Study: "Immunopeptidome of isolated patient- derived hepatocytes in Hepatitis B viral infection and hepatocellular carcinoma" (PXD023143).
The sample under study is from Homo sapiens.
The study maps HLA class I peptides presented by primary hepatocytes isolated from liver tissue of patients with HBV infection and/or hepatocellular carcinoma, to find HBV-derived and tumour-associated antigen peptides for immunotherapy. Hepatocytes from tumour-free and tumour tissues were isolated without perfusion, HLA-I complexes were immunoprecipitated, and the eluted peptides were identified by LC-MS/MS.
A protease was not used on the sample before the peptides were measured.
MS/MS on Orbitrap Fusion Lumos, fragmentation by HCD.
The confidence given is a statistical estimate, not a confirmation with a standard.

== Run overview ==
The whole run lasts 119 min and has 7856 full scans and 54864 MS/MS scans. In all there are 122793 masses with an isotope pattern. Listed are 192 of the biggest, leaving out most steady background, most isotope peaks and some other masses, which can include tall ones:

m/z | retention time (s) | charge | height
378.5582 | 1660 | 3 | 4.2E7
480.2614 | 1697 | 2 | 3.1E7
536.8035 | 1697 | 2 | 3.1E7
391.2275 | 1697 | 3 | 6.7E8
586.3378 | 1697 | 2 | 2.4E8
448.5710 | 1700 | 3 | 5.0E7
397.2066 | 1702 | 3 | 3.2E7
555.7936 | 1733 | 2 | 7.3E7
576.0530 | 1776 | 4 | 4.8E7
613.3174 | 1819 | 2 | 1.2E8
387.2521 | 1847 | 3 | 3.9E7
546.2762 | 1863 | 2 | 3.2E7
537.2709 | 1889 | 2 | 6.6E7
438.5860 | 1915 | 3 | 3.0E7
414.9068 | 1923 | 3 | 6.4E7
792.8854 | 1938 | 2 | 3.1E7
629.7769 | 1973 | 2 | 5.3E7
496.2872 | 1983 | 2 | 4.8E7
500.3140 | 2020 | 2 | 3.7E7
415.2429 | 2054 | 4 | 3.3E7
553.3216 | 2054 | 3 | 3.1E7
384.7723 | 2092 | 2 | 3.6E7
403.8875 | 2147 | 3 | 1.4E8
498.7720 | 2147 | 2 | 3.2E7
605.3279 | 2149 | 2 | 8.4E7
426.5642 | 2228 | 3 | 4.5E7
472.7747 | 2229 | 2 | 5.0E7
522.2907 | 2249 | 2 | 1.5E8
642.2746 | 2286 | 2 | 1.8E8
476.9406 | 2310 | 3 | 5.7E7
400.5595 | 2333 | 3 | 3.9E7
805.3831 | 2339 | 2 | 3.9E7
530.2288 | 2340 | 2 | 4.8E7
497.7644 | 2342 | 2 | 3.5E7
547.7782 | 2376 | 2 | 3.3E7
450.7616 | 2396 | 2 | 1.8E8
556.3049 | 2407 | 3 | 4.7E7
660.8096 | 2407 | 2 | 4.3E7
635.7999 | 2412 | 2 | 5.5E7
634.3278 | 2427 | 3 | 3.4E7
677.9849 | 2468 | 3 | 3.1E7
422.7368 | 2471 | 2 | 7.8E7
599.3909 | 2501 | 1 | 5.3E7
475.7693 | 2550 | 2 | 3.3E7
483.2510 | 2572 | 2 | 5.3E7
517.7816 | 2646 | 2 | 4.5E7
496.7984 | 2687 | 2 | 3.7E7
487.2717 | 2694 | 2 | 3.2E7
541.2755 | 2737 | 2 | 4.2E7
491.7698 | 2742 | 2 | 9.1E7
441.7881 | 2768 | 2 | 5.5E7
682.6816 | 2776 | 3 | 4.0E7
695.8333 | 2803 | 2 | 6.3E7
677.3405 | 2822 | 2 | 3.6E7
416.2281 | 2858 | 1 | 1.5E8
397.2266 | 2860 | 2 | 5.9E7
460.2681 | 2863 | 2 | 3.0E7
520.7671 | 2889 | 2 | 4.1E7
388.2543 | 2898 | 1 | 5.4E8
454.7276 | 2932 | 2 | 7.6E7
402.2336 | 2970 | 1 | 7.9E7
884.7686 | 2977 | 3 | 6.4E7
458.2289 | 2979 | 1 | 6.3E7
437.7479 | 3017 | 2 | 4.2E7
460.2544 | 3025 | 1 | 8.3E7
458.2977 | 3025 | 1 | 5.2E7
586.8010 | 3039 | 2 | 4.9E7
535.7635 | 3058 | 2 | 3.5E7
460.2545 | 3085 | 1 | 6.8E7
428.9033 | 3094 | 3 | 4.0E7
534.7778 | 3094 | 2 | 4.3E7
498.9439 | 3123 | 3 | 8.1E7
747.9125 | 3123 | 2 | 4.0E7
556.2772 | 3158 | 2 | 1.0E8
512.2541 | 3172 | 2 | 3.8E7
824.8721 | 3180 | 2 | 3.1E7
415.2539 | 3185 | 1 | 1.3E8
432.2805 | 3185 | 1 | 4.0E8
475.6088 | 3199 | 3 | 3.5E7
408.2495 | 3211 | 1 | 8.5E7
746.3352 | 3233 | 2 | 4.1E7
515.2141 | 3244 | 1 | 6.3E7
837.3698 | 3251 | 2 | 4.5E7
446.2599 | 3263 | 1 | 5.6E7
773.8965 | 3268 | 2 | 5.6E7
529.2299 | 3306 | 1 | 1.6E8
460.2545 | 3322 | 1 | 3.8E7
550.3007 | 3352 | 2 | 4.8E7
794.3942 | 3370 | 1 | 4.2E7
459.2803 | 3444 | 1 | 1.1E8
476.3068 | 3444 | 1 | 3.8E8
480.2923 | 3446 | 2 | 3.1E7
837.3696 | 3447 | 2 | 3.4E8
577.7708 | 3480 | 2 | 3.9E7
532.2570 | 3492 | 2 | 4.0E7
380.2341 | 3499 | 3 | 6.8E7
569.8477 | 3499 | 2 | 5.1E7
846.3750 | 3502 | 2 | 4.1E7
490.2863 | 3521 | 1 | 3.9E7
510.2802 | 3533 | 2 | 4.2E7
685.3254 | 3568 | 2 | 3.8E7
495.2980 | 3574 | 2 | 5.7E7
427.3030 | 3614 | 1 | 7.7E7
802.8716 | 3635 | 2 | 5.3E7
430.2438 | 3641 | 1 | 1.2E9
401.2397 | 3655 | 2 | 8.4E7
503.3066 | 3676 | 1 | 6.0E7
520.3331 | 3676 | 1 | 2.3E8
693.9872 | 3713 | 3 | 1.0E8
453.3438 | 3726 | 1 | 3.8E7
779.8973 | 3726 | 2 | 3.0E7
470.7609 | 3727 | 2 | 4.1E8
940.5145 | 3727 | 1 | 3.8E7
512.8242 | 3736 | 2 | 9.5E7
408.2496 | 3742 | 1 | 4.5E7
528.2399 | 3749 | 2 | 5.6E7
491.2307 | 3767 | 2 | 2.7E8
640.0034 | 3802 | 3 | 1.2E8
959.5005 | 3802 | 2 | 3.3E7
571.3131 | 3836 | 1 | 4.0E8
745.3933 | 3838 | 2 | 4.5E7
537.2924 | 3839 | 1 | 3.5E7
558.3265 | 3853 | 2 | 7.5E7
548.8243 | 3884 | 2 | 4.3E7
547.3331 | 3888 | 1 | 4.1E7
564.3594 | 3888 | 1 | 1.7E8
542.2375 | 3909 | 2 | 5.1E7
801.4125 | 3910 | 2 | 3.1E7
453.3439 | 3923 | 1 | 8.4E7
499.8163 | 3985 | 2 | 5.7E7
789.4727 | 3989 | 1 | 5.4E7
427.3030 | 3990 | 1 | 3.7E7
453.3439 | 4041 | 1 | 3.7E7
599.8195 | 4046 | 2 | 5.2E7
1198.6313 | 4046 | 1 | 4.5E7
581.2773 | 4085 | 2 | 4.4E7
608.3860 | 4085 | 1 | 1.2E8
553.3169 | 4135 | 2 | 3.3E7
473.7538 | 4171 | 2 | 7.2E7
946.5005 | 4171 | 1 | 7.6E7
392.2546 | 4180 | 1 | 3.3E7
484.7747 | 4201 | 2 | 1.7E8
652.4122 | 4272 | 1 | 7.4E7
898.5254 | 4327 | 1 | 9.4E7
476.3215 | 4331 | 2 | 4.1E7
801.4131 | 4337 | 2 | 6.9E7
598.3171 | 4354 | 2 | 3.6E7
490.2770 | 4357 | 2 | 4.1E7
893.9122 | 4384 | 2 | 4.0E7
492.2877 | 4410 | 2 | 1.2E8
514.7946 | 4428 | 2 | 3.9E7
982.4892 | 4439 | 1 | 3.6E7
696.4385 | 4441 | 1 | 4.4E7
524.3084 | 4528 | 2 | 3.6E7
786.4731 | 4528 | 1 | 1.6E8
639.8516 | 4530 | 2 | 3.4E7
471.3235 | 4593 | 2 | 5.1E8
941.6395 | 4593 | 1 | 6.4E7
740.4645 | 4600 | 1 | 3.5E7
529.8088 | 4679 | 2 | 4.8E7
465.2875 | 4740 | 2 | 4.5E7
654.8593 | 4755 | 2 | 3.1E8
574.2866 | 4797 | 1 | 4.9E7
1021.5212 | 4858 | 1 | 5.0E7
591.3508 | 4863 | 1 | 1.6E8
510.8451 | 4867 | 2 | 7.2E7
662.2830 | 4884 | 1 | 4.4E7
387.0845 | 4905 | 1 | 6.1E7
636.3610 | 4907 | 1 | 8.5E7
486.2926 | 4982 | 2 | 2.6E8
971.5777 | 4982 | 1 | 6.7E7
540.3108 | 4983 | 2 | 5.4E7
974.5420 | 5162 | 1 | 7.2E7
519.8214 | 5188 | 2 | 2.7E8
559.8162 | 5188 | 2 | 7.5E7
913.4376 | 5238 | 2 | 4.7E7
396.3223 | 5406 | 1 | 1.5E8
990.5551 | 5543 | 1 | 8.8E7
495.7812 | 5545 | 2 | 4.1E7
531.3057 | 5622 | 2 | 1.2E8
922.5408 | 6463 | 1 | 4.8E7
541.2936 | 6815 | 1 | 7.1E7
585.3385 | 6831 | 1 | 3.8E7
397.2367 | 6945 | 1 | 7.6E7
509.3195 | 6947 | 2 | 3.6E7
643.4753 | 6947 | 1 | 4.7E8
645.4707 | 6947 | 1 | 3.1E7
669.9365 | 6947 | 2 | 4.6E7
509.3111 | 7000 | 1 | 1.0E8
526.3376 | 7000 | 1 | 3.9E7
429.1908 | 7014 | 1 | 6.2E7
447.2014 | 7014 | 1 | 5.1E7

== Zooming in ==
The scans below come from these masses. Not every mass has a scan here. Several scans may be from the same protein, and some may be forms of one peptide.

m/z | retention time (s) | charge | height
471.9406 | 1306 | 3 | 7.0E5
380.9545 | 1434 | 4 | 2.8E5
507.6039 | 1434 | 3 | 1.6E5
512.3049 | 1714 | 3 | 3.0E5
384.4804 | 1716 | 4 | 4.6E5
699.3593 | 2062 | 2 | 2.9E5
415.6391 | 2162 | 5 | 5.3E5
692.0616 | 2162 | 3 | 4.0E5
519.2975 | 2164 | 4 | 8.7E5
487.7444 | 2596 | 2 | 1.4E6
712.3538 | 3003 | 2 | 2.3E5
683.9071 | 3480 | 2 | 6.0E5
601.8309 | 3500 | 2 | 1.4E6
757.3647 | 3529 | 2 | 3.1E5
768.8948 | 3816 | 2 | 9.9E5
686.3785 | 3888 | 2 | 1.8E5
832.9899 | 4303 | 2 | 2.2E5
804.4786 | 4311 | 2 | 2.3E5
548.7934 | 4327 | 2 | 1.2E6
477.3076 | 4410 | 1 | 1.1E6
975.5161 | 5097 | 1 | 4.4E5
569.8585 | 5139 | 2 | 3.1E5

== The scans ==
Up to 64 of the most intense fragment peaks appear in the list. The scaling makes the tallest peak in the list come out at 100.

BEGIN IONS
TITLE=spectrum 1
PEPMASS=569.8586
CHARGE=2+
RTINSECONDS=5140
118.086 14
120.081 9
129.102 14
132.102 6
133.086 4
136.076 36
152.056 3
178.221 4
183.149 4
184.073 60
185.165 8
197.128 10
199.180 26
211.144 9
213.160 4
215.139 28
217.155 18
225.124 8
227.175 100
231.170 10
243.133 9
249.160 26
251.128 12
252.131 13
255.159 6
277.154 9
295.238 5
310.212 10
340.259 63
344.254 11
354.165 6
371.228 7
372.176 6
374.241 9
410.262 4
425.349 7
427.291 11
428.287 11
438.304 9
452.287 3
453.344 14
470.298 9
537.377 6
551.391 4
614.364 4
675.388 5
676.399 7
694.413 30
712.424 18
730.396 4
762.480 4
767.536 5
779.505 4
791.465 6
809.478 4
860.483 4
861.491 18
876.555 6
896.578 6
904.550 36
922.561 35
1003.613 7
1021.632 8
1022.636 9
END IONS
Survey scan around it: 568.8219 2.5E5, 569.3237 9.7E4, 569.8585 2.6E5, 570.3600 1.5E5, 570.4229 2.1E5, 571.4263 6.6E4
Marked peaks:
y_1 +V	118.086
y_2 +V	217.155
y_4 +PL	427.291
y_7 +LKV	767.536
y_8 +E	896.578
b_2 +EL	243.133
b_3 +E	372.176
b_6 +LKV	712.424
b_7 +P	809.478
b_8 +L	922.561
b_9 +V	1021.632
b_2-H2O	225.124
b_3-H2O	354.165
b_6-H2O	694.413
b_7-H2O	791.465
b_8-H2O	904.550
b_9-H2O	1003.613
a_2	215.139
internal-VPL	310.212
internal-ELK	371.228
internal-LKVP	438.304
internal-ELKV	470.298
b_9 13C	1022.636
Match: ELELKVPLVV
Confidence in the match: almost certain

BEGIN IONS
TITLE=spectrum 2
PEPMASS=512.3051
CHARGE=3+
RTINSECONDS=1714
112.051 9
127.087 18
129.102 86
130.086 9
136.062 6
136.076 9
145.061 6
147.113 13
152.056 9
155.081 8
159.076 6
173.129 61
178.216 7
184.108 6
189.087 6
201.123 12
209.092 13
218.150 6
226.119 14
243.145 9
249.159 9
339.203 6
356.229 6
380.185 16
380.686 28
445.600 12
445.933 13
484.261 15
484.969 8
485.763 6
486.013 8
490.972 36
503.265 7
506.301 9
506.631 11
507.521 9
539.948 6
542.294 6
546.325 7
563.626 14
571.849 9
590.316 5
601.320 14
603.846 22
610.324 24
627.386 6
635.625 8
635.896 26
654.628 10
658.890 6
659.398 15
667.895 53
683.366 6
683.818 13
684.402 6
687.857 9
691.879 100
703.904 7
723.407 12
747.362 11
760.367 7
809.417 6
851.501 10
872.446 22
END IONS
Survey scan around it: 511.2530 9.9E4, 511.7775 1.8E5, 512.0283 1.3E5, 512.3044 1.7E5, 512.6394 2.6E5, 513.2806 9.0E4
Marked peaks:
y_1 +K	147.113
y_5	610.324
y_6 +I	723.407
y_7 +K	851.501
y_10^2 +NIQ	603.846
y_11^2 +K	667.895
y_11^3	445.600
b_2 +SI	201.123
b_6	684.402
y_1-H2O	129.102
y_1-NH3	130.086
y_5-CH4SO	546.325
y_10-CH4SO^2	571.849
y_11-CH4SO^2	635.896
y_11-H2O^2	658.890
a_2	173.129
precursor-CH4SO^3	490.972
precursor-H2O^3	506.301
precursor-NH3^3	506.631
internal-IKN	356.229
y_11^3 13C	445.933
Match: SIKNIQKITKSM[+15.9949]K
Confidence in the match: almost certain

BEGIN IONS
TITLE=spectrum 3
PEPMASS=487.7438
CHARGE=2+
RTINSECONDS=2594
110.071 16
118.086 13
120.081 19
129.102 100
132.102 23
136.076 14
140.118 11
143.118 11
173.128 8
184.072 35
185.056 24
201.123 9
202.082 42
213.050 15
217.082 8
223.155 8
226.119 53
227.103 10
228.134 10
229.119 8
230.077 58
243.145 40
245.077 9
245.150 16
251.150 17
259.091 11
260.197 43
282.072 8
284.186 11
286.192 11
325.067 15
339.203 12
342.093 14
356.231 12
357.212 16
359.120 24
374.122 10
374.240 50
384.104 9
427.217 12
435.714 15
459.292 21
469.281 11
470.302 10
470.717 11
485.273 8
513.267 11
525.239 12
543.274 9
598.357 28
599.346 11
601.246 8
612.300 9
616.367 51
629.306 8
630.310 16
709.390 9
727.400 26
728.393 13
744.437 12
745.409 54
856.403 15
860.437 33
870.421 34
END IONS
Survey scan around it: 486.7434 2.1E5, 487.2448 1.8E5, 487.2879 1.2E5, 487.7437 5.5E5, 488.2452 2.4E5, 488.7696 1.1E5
Marked peaks:
y_1 +L	132.102
y_2 +K	260.197
y_3 +N	374.240
y_5 +EL	616.367
y_6 +E	745.409
y_7 +D	860.437
b_2 +ND	230.077
b_3 +E	359.120
b_5 +EL	601.246
y_3-H2O	356.231
y_3-NH3	357.212
y_4-NH3	470.302
y_5-H2O	598.357
y_5-NH3	599.346
y_6-H2O	727.400
b_2-NH3	213.050
b_3-NH3	342.093
a_2	202.082
internal-DE-CO	217.082
internal-LN	228.134
internal-NK	243.145
internal-DE	245.077
internal-EE	259.091
internal-DEE	374.122
internal-ELNK	485.273
Match: NDEELNKL
Confidence in the match: almost certain

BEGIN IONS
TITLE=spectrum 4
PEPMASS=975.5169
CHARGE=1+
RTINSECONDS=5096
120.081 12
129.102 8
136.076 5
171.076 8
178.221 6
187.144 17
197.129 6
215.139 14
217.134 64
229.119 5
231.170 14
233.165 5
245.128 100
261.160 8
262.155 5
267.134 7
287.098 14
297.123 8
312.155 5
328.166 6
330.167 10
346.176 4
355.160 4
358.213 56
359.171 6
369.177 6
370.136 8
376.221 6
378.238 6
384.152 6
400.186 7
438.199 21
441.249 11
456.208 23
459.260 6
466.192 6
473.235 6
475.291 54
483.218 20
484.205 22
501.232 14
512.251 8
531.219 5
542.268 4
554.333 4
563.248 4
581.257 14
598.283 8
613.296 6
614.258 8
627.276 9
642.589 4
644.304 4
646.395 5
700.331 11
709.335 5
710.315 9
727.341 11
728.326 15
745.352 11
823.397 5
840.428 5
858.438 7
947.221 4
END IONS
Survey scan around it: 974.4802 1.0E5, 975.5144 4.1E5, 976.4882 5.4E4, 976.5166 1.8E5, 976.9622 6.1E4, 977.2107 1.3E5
Marked peaks:
y_2 +LV	231.170
y_3 +F	378.238
y_4 +P	475.291
b_2 +TL	215.139
b_3 +D	330.167
b_5 +GN	501.232
b_6 +P	598.283
b_7 +F	745.352
b_8 +L	858.438
b_4-H2O	369.177
b_5-H2O	483.218
b_5-NH3	484.205
b_6-NH3	581.257
b_7-H2O	727.341
b_7-NH3	728.326
b_8-H2O	840.428
a_2	187.144
a_5	473.235
internal-DGN	287.098
internal-PFL	358.213
internal-NPF	359.171
internal-DGNP	384.152
internal-LDGN	400.186
imm F	120.081
Match: TLDGNPFLV
Confidence in the match: almost certain

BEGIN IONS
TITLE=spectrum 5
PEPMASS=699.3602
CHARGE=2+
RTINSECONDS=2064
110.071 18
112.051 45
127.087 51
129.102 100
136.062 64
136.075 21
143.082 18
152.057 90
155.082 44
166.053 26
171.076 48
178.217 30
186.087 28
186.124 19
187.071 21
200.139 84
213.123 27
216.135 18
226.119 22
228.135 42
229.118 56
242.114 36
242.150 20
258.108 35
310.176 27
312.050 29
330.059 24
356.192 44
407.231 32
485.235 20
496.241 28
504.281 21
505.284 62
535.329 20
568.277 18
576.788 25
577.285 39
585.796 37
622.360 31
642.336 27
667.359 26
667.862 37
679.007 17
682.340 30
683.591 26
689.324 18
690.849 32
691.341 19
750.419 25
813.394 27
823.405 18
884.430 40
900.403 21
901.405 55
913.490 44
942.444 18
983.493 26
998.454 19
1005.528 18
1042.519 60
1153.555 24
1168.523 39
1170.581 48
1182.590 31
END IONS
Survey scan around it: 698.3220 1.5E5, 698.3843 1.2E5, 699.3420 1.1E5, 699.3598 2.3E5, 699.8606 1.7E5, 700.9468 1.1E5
Marked peaks:
y_1 +M[+15.9949]	166.053
y_3 +KL	407.231
y_4 +K	535.329
y_5 +S	622.360
y_6 +Q	750.419
y_7 +Y	913.490
y_8 +E	1042.519
y_9 +Q	1170.581
y_9^2	585.796
y_10^2 +L	642.336
b_2 +NL	228.135
b_3 +Q	356.192
b_4 +E	485.235
b_8^2	496.241
y_9-NH3	1153.555
y_9-H2O^2	576.788
y_9-NH3^2	577.285
a_2	200.139
precursor-CH4SO^2	667.359
precursor-NH3^2	690.849
imm Y	136.075
precursor-CH4SO^2 13C	667.862
Match: NLQEYQSKKLM[+15.9949]
Confidence in the match: almost certain

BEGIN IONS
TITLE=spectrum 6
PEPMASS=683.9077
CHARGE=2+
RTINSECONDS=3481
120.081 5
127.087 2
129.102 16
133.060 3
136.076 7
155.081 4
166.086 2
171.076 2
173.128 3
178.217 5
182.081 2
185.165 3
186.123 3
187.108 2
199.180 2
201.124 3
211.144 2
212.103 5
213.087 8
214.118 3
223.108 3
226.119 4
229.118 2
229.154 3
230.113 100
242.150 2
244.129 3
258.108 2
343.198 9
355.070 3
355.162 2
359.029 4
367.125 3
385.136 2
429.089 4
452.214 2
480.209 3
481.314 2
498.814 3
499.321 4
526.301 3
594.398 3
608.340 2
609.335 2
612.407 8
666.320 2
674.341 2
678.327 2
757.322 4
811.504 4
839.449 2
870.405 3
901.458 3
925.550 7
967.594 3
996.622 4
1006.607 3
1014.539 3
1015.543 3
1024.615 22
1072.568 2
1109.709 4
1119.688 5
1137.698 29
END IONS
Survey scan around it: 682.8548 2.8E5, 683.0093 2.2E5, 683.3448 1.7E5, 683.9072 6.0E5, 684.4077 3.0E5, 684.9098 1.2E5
Marked peaks:
y_1 +N	133.060
y_2 +P	230.113
y_3 +L	343.198
b_5	499.321
b_6 +I	612.407
b_8 +AQ	811.504
b_10 +GG	925.550
b_11 +V	1024.615
b_12 +L	1137.698
y_2-H2O	212.103
y_2-NH3	213.087
b_5-H2O	481.314
b_6-H2O	594.398
b_11-H2O	1006.607
b_12-H2O	1119.688
a_11	996.622
a_12	1109.709
internal-VT-CO	173.128
internal-GK	186.123
internal-VT	201.124
internal-LP	211.144
internal-GGV	214.118
Match: LGKVTIAQGGVLPN
Confidence in the match: almost certain

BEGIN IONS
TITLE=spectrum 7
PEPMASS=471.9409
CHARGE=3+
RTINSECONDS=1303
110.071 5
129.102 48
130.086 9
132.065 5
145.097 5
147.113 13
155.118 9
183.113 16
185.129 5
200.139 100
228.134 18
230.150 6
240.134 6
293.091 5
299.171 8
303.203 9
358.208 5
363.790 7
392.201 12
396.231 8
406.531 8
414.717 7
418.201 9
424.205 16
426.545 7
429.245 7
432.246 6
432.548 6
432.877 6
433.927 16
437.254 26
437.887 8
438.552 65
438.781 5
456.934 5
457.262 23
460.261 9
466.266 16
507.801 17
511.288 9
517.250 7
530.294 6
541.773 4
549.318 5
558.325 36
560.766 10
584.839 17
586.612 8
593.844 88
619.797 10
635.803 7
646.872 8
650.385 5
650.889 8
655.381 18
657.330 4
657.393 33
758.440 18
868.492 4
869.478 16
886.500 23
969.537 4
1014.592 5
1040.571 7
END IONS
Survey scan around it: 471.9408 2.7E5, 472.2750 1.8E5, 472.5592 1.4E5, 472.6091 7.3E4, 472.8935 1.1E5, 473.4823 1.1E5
Marked peaks:
y_1 +K	147.113
y_3 +GV	303.203
y_4 +E	432.246
y_6 +PK	657.393
y_7 +T	758.440
y_8 +Q	886.500
y_9 +K	1014.592
y_9^2	507.801
y_10^2 +T	558.325
y_11^2 +A	593.844
y_11^3	396.231
y_12^2 +L	650.385
y_12^3	433.927
b_2 +NL	228.134
b_3 +A	299.171
y_1-H2O	129.102
y_1-NH3	130.086
y_8-H2O	868.492
y_8-NH3	869.478
y_10-H2O^2	549.318
y_11-H2O^2	584.839
b_5-NH3	511.288
a_2	200.139
precursor-NH3^3	466.266
internal-LA	185.129
internal-TK	230.150
internal-TKQ	358.208
internal-ATKQ	429.245
y_12^2 13C	650.889
Match: NLATKQTPKEGVK
Confidence in the match: almost certain

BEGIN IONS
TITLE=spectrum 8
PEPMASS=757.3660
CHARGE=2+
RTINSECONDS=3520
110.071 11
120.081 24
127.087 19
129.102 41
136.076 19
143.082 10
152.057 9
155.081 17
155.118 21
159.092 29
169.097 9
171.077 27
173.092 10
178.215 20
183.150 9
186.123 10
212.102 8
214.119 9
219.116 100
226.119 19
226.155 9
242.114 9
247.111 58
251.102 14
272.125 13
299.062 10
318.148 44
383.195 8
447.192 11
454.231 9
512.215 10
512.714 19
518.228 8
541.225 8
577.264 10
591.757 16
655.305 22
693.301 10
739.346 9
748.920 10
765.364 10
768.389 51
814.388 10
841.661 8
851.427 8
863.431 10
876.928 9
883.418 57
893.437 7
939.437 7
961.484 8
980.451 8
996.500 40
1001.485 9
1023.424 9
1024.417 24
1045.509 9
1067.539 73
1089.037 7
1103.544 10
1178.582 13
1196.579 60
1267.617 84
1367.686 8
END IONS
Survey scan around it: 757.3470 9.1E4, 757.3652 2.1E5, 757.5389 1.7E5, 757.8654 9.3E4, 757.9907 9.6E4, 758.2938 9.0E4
Marked peaks:
y_5	655.305
y_6 +I	768.389
y_7 +D	883.418
y_8 +L	996.500
y_9 +A	1067.539
y_10 +E	1196.579
y_11 +A	1267.617
b_2 +M[+15.9949]V	247.111
b_3 +A	318.148
b_4 +E	447.192
b_5 +A	518.228
b_4-CH4SO	383.195
b_5-CH4SO	454.231
a_2	219.116
internal-AEA	272.125
imm Y	136.076
Match: M[+15.9949]VAEALDISRETY
Confidence in the match: almost certain

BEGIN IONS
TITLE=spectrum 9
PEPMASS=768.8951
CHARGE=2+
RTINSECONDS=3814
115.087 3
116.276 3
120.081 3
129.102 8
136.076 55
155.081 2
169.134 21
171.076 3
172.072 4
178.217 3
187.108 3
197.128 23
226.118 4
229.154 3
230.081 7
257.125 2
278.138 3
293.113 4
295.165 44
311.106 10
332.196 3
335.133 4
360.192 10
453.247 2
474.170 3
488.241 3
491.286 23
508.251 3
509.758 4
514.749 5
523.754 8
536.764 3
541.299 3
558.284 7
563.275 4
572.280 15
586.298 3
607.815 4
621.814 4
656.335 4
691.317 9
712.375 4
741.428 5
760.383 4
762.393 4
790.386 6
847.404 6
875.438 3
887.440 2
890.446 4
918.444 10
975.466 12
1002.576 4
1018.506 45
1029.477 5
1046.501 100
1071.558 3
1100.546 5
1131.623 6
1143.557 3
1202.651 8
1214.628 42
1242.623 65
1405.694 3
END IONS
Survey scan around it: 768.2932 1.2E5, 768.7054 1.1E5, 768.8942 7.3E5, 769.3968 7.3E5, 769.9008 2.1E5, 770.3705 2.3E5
Marked peaks:
y_2 +YL	295.165
y_4 +PV	491.286
y_10	1002.576
y_11 +E	1131.623
y_12 +A	1202.651
b_2 +GN	172.072
b_3 +Y	335.133
b_6 +AER	691.317
b_7 +V	790.386
b_8 +G	847.404
b_9 +A	918.444
b_10 +G	975.466
b_10^2	488.241
b_11 +A	1046.501
b_11^2	523.754
b_12 +P	1143.557
b_12^2	572.280
b_13 +V	1242.623
b_13^2	621.814
b_14 +Y	1405.694
b_11-NH3	1029.477
b_11-H2O^2	514.749
b_12-H2O^2	563.275
a_7	762.393
a_9	890.446
a_11	1018.506
a_13	1214.628
precursor-NH3^2	760.383
internal-PV-CO	169.134
internal-PV	197.128
internal-GAP	226.118
internal-GAGA	257.125
internal-PVY	360.192
imm Y	136.076
Match: GNYAERVGAGAPVYL
Confidence in the match: almost certain

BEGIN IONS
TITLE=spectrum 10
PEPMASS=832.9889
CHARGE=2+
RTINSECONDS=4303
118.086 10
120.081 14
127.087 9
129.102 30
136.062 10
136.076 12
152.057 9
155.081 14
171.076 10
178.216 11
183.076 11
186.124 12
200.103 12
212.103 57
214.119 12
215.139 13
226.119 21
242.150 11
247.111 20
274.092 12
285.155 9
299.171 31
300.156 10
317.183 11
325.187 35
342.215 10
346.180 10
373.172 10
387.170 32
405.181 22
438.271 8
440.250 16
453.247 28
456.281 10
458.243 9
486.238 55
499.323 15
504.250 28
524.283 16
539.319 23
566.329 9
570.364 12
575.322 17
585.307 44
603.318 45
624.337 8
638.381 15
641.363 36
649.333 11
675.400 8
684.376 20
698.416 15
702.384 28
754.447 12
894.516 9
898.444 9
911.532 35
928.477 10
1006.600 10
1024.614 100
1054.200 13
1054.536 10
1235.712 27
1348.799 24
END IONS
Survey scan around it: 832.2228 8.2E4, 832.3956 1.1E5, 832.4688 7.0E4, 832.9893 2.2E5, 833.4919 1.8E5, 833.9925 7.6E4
Marked peaks:
y_1 +V	118.086
y_3 +QA	317.183
y_6 +PNI	641.363
y_7 +L	754.447
b_2 +GK	186.124
b_5 +VTI	499.323
b_6 +A	570.364
b_7 +Q	698.416
b_10 +GGV	911.532
b_11 +L	1024.614
b_13 +PN	1235.712
b_14 +I	1348.799
y_3-H2O	299.171
y_3-NH3	300.156
y_6-NH3	624.337
b_11-H2O	1006.600
internal-GGV	214.119
internal-LPN	325.187
internal-LPNI	438.271
internal-PNIQ	453.247
internal-PNIQA	524.283
Match: GKVTIAQGGVLPNIQAV
Confidence in the match: almost certain

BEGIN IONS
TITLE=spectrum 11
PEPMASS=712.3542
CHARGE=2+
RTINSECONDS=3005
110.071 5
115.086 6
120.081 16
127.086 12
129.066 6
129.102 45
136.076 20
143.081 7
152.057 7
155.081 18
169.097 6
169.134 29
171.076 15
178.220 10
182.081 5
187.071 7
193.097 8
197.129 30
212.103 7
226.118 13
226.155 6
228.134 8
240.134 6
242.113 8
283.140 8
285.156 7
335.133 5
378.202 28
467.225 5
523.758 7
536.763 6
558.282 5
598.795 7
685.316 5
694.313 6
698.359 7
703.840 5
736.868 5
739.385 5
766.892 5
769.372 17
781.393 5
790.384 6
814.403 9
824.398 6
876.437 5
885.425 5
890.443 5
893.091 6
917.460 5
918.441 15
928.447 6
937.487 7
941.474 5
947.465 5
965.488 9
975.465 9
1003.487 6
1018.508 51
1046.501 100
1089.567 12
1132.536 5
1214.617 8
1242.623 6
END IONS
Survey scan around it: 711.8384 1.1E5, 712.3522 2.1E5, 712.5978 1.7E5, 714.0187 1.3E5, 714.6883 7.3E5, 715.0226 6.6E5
Compared with scan 9, the neutral mass is about 113.08 Da lighter. Shared peaks include scan 9's b_3, b_7, b_9, b_10, b_11, b_11^2 and b_13. Shifted by that mass: scan 9's y_2 to 182.081 (y_1 here), y_4 to 378.202 (y_3 here), y_12 to 1089.567 (y_11 here).
Marked peaks:
y_1 +Y	182.081
y_3 +PV	378.202
y_11	1089.567
b_3 +GNY	335.133
b_7	790.384
b_9 +GA	918.441
b_10 +G	975.465
b_11 +A	1046.501
b_11^2	523.758
b_13 +PV	1242.623
a_9	890.443
a_10	947.465
a_11	1018.508
precursor-NH3^2	703.840
internal-GAP	226.118
internal-VGA	228.134
internal-VGAG	285.156
imm Y	136.076
Match: GNYAERVGAGAPVY
Confidence in the match: highly likely

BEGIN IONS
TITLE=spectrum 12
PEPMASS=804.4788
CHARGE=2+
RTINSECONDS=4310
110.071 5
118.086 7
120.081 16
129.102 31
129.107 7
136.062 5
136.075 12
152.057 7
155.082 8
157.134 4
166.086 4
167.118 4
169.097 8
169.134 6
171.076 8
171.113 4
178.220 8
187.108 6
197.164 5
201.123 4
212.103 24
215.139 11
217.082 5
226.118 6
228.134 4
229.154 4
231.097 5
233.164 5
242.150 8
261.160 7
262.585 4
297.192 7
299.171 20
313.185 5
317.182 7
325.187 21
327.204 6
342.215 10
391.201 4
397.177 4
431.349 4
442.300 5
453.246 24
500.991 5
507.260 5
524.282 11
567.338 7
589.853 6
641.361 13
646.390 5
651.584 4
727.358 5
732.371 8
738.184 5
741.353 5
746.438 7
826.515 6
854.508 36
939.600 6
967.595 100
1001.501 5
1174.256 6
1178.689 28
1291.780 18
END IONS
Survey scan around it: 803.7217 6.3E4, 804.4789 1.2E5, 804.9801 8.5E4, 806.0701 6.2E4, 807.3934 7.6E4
Relative to scan 10, this peptide measures about 57.02 Da lighter. Recurring here: scan 10's y_1, y_3 and y_6. Shifted by that mass: scan 10's b_5 to 442.300 (b_4 here), b_10 to 854.508 (b_9 here), b_11 to 967.595 (b_10 here), b_13 to 1178.689 (b_12 here), b_14 to 1291.780 (b_13 here).
Marked peaks:
y_1 +V	118.086
y_3 +QA	317.182
y_6 +PNI	641.361
b_4	442.300
b_9	854.508
b_10 +L	967.595
b_12 +PN	1178.689
b_12^2	589.853
b_13 +I	1291.780
b_13^2	646.390
y_2-H2O	171.113
y_3-H2O	299.171
a_9	826.515
a_10	939.600
internal-IAQ	313.185
internal-LPN	325.187
internal-GGVL	327.204
internal-PNIQ	453.246
internal-PNIQA	524.282
Match: KVTIAQGGVLPNIQAV
Confidence in the match: highly likely

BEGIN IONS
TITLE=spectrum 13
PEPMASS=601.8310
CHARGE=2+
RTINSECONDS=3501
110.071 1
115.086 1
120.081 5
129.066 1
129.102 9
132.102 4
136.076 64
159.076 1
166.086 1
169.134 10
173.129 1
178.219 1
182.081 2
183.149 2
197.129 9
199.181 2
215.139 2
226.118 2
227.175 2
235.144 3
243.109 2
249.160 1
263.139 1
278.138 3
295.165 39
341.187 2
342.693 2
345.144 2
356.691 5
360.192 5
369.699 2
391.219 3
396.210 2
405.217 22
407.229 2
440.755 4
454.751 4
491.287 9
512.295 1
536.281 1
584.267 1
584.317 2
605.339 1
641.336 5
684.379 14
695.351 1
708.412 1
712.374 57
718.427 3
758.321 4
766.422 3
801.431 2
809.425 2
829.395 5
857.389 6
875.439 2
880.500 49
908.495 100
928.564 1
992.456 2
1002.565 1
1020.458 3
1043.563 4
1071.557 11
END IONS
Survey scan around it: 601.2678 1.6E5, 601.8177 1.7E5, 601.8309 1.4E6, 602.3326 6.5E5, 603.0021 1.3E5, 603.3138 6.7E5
Against scan 9, the neutral mass is about 334.13 Da lighter. Shared peaks include scan 9's y_2, y_4 and y_10. Shifted by that mass, divided by the ion's charge: scan 9's b_9 to 584.317 (b_6 here), b_10 to 641.336 (b_7 here), b_11 to 712.374 (b_8 here), b_11^2 to 356.691 (b_8^2 here), b_12 to 809.425 (b_9 here).
Marked peaks:
y_1 +L	132.102
y_2 +Y	295.165
y_4 +PV	491.287
y_10	1002.565
b_6	584.317
b_7 +G	641.336
b_8 +A	712.374
b_8^2	356.691
b_9 +P	809.425
b_9^2	405.217
b_10 +V	908.495
b_10^2	454.751
b_11 +Y	1071.557
b_11^2	536.281
b_8-NH3	695.351
b_9-H2O^2	396.210
a_8	684.379
a_10	880.500
a_11	1043.563
internal-GA	129.066
internal-PV-CO	169.134
internal-PV	197.129
internal-GAP	226.118
internal-VY-CO	235.144
internal-VY	263.139
internal-PVY	360.192
imm Y	136.076
Match: AERVGAGAPVYL
Confidence in the match: almost certain

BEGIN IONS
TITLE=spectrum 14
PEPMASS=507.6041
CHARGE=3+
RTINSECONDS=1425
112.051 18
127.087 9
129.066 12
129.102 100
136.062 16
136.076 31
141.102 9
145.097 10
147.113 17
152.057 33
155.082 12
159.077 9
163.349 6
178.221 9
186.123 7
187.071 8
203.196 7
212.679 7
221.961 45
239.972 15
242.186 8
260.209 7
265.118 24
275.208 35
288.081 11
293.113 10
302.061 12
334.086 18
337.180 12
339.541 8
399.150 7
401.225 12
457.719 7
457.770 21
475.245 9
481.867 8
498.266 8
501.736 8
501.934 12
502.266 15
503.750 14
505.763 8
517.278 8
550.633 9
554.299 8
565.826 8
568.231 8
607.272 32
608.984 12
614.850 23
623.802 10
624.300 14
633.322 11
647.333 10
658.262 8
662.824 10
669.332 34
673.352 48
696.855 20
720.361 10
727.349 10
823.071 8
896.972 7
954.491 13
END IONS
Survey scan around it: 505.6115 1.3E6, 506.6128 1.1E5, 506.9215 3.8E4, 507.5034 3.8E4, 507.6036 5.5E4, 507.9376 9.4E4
Marked peaks:
y_1 +K	147.113
y_2 +K	275.208
y_6	673.352
y_6^2	337.180
y_7^2 +K	401.225
y_8^2 +I	457.770
y_11^2 +KAD	614.850
b_2 +YE	293.113
b_5 +KAD	607.272
b_6 +I	720.361
b_11^2	623.802
y_1-H2O	129.102
a_2	265.118
internal-GPED	399.150
imm Y	136.076
b_11^2 13C	624.300
Match: YEKADIKGPEDKK
Confidence in the match: almost certain

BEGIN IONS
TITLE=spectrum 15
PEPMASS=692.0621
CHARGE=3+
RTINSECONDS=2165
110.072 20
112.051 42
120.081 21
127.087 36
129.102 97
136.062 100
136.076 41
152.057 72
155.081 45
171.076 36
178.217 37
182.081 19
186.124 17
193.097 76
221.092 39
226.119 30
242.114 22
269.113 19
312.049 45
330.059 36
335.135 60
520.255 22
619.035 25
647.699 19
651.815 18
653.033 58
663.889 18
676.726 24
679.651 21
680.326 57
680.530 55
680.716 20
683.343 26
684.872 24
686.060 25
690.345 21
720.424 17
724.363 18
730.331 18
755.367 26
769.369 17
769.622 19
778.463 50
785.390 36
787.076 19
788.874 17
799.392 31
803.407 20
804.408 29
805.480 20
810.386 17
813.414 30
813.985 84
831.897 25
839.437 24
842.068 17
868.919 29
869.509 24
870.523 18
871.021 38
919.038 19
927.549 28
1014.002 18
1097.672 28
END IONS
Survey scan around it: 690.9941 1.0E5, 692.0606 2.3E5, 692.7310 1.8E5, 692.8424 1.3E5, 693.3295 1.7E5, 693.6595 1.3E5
Marked peaks:
y_10	1097.672
y_12^2 +QT	663.889
y_14^2 +TK	778.463
y_15^2 +A	813.985
y_16^2 +L	870.523
y_17^2 +N	927.549
b_2 +GY	221.092
b_3 +N	335.135
y_15-NH3^2	805.480
y_17-NH3^2	919.038
a_2	193.097
precursor-H2O^3	686.060
imm Y	136.076
Match: GYNLATKQTPKEGVKVNKV
Confidence in the match: highly likely

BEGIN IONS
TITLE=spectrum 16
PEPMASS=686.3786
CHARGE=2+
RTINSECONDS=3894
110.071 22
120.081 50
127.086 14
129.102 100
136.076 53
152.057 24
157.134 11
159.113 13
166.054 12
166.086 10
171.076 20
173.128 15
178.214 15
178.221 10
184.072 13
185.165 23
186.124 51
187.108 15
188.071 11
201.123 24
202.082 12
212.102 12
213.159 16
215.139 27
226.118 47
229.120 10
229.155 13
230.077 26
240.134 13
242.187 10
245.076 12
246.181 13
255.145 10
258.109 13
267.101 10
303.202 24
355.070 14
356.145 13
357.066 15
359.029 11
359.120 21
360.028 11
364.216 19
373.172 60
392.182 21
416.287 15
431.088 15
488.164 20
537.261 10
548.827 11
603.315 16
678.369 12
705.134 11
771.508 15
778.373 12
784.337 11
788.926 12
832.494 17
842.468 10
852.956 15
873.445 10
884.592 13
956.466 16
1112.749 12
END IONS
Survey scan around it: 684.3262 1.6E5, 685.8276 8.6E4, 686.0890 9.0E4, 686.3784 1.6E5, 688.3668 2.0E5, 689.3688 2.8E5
Compared with scan 3, this peptide measures about 397.27 Da heavier. Recurring here: scan 3's b_2 and b_3. Moved by the same mass: that scan's y_3 to 771.508 (y_7 here).
Marked peaks:
y_2 +KV	246.181
y_3 +G	303.202
y_4 +L	416.287
y_7 +NKL	771.508
y_8 +L	884.592
b_2 +ND	230.077
b_3 +E	359.120
b_4 +E	488.164
b_8	956.466
y_2-NH3	229.155
a_2	202.082
Match: NDEELNKLLGKV
Confidence in the match: almost certain

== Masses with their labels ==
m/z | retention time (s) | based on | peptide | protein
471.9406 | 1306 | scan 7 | NLATKQTPKEGVK | SUCLG2
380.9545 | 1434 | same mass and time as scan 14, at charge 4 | YEKADIKGPEDKK | ATP5F1C
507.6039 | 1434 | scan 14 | YEKADIKGPEDKK | ATP5F1C
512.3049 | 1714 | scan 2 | SIKNIQKITKSM[+15.9949]K | ATP5F1C
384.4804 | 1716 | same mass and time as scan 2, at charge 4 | SIKNIQKITKSM[+15.9949]K | ATP5F1C
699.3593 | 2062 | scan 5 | NLQEYQSKKLM[+15.9949] | SUCLG2
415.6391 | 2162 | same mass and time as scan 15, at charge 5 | GYNLATKQTPKEGVKVNKV | SUCLG2
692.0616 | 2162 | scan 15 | GYNLATKQTPKEGVKVNKV | SUCLG2
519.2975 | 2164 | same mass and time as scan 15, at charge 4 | GYNLATKQTPKEGVKVNKV | SUCLG2
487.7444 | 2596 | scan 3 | NDEELNKL | H2AC12 (or a close relative)
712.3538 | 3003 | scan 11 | GNYAERVGAGAPVY | H2AC12 (or a close relative)
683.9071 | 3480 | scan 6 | LGKVTIAQGGVLPN | H2AC12 (or a close relative)
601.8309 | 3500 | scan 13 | AERVGAGAPVYL | H2AC12 (or a close relative)
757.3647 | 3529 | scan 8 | M[+15.9949]VAEALDISRETY | SUCLG2
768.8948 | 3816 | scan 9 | GNYAERVGAGAPVYL | H2AC12 (or a close relative)
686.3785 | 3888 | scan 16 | NDEELNKLLGKV | H2AC12 (or a close relative)
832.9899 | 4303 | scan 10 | GKVTIAQGGVLPNIQAV | H2AC12 (or a close relative)
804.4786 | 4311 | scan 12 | KVTIAQGGVLPNIQAV | H2AC12 (or a close relative)
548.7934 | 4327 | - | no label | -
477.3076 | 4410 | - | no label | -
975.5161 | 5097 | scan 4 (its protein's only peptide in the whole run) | TLDGNPFLV | CD14 (rests on one peptide)
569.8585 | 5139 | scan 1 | ELELKVPLVV | SUCLG2

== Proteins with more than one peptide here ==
- Scans 1, 5, 7, 8 and 15: 5 peptides of Succinate--CoA ligase [GDP-forming] subunit beta, mitochondrial (SUCLG2, Q96I99). These scans cover residues 39-49, 122-153 and 382-391 of its 432 residues.
- Scans 2 and 14: 2 peptides of ATP synthase F(1) complex subunit gamma, mitochondrial (ATP5F1C, P36542). These scans cover residues 37-49 and 77-89 of its 298 residues.
- Scans 3, 6, 9, 10, 11, 12, 13 and 16: 8 peptides of Histone H2A type 1-H (H2AC12, Q96KK5). These scans cover residues 38-52 and 90-115 of its 128 residues. Each could also come from a close relative.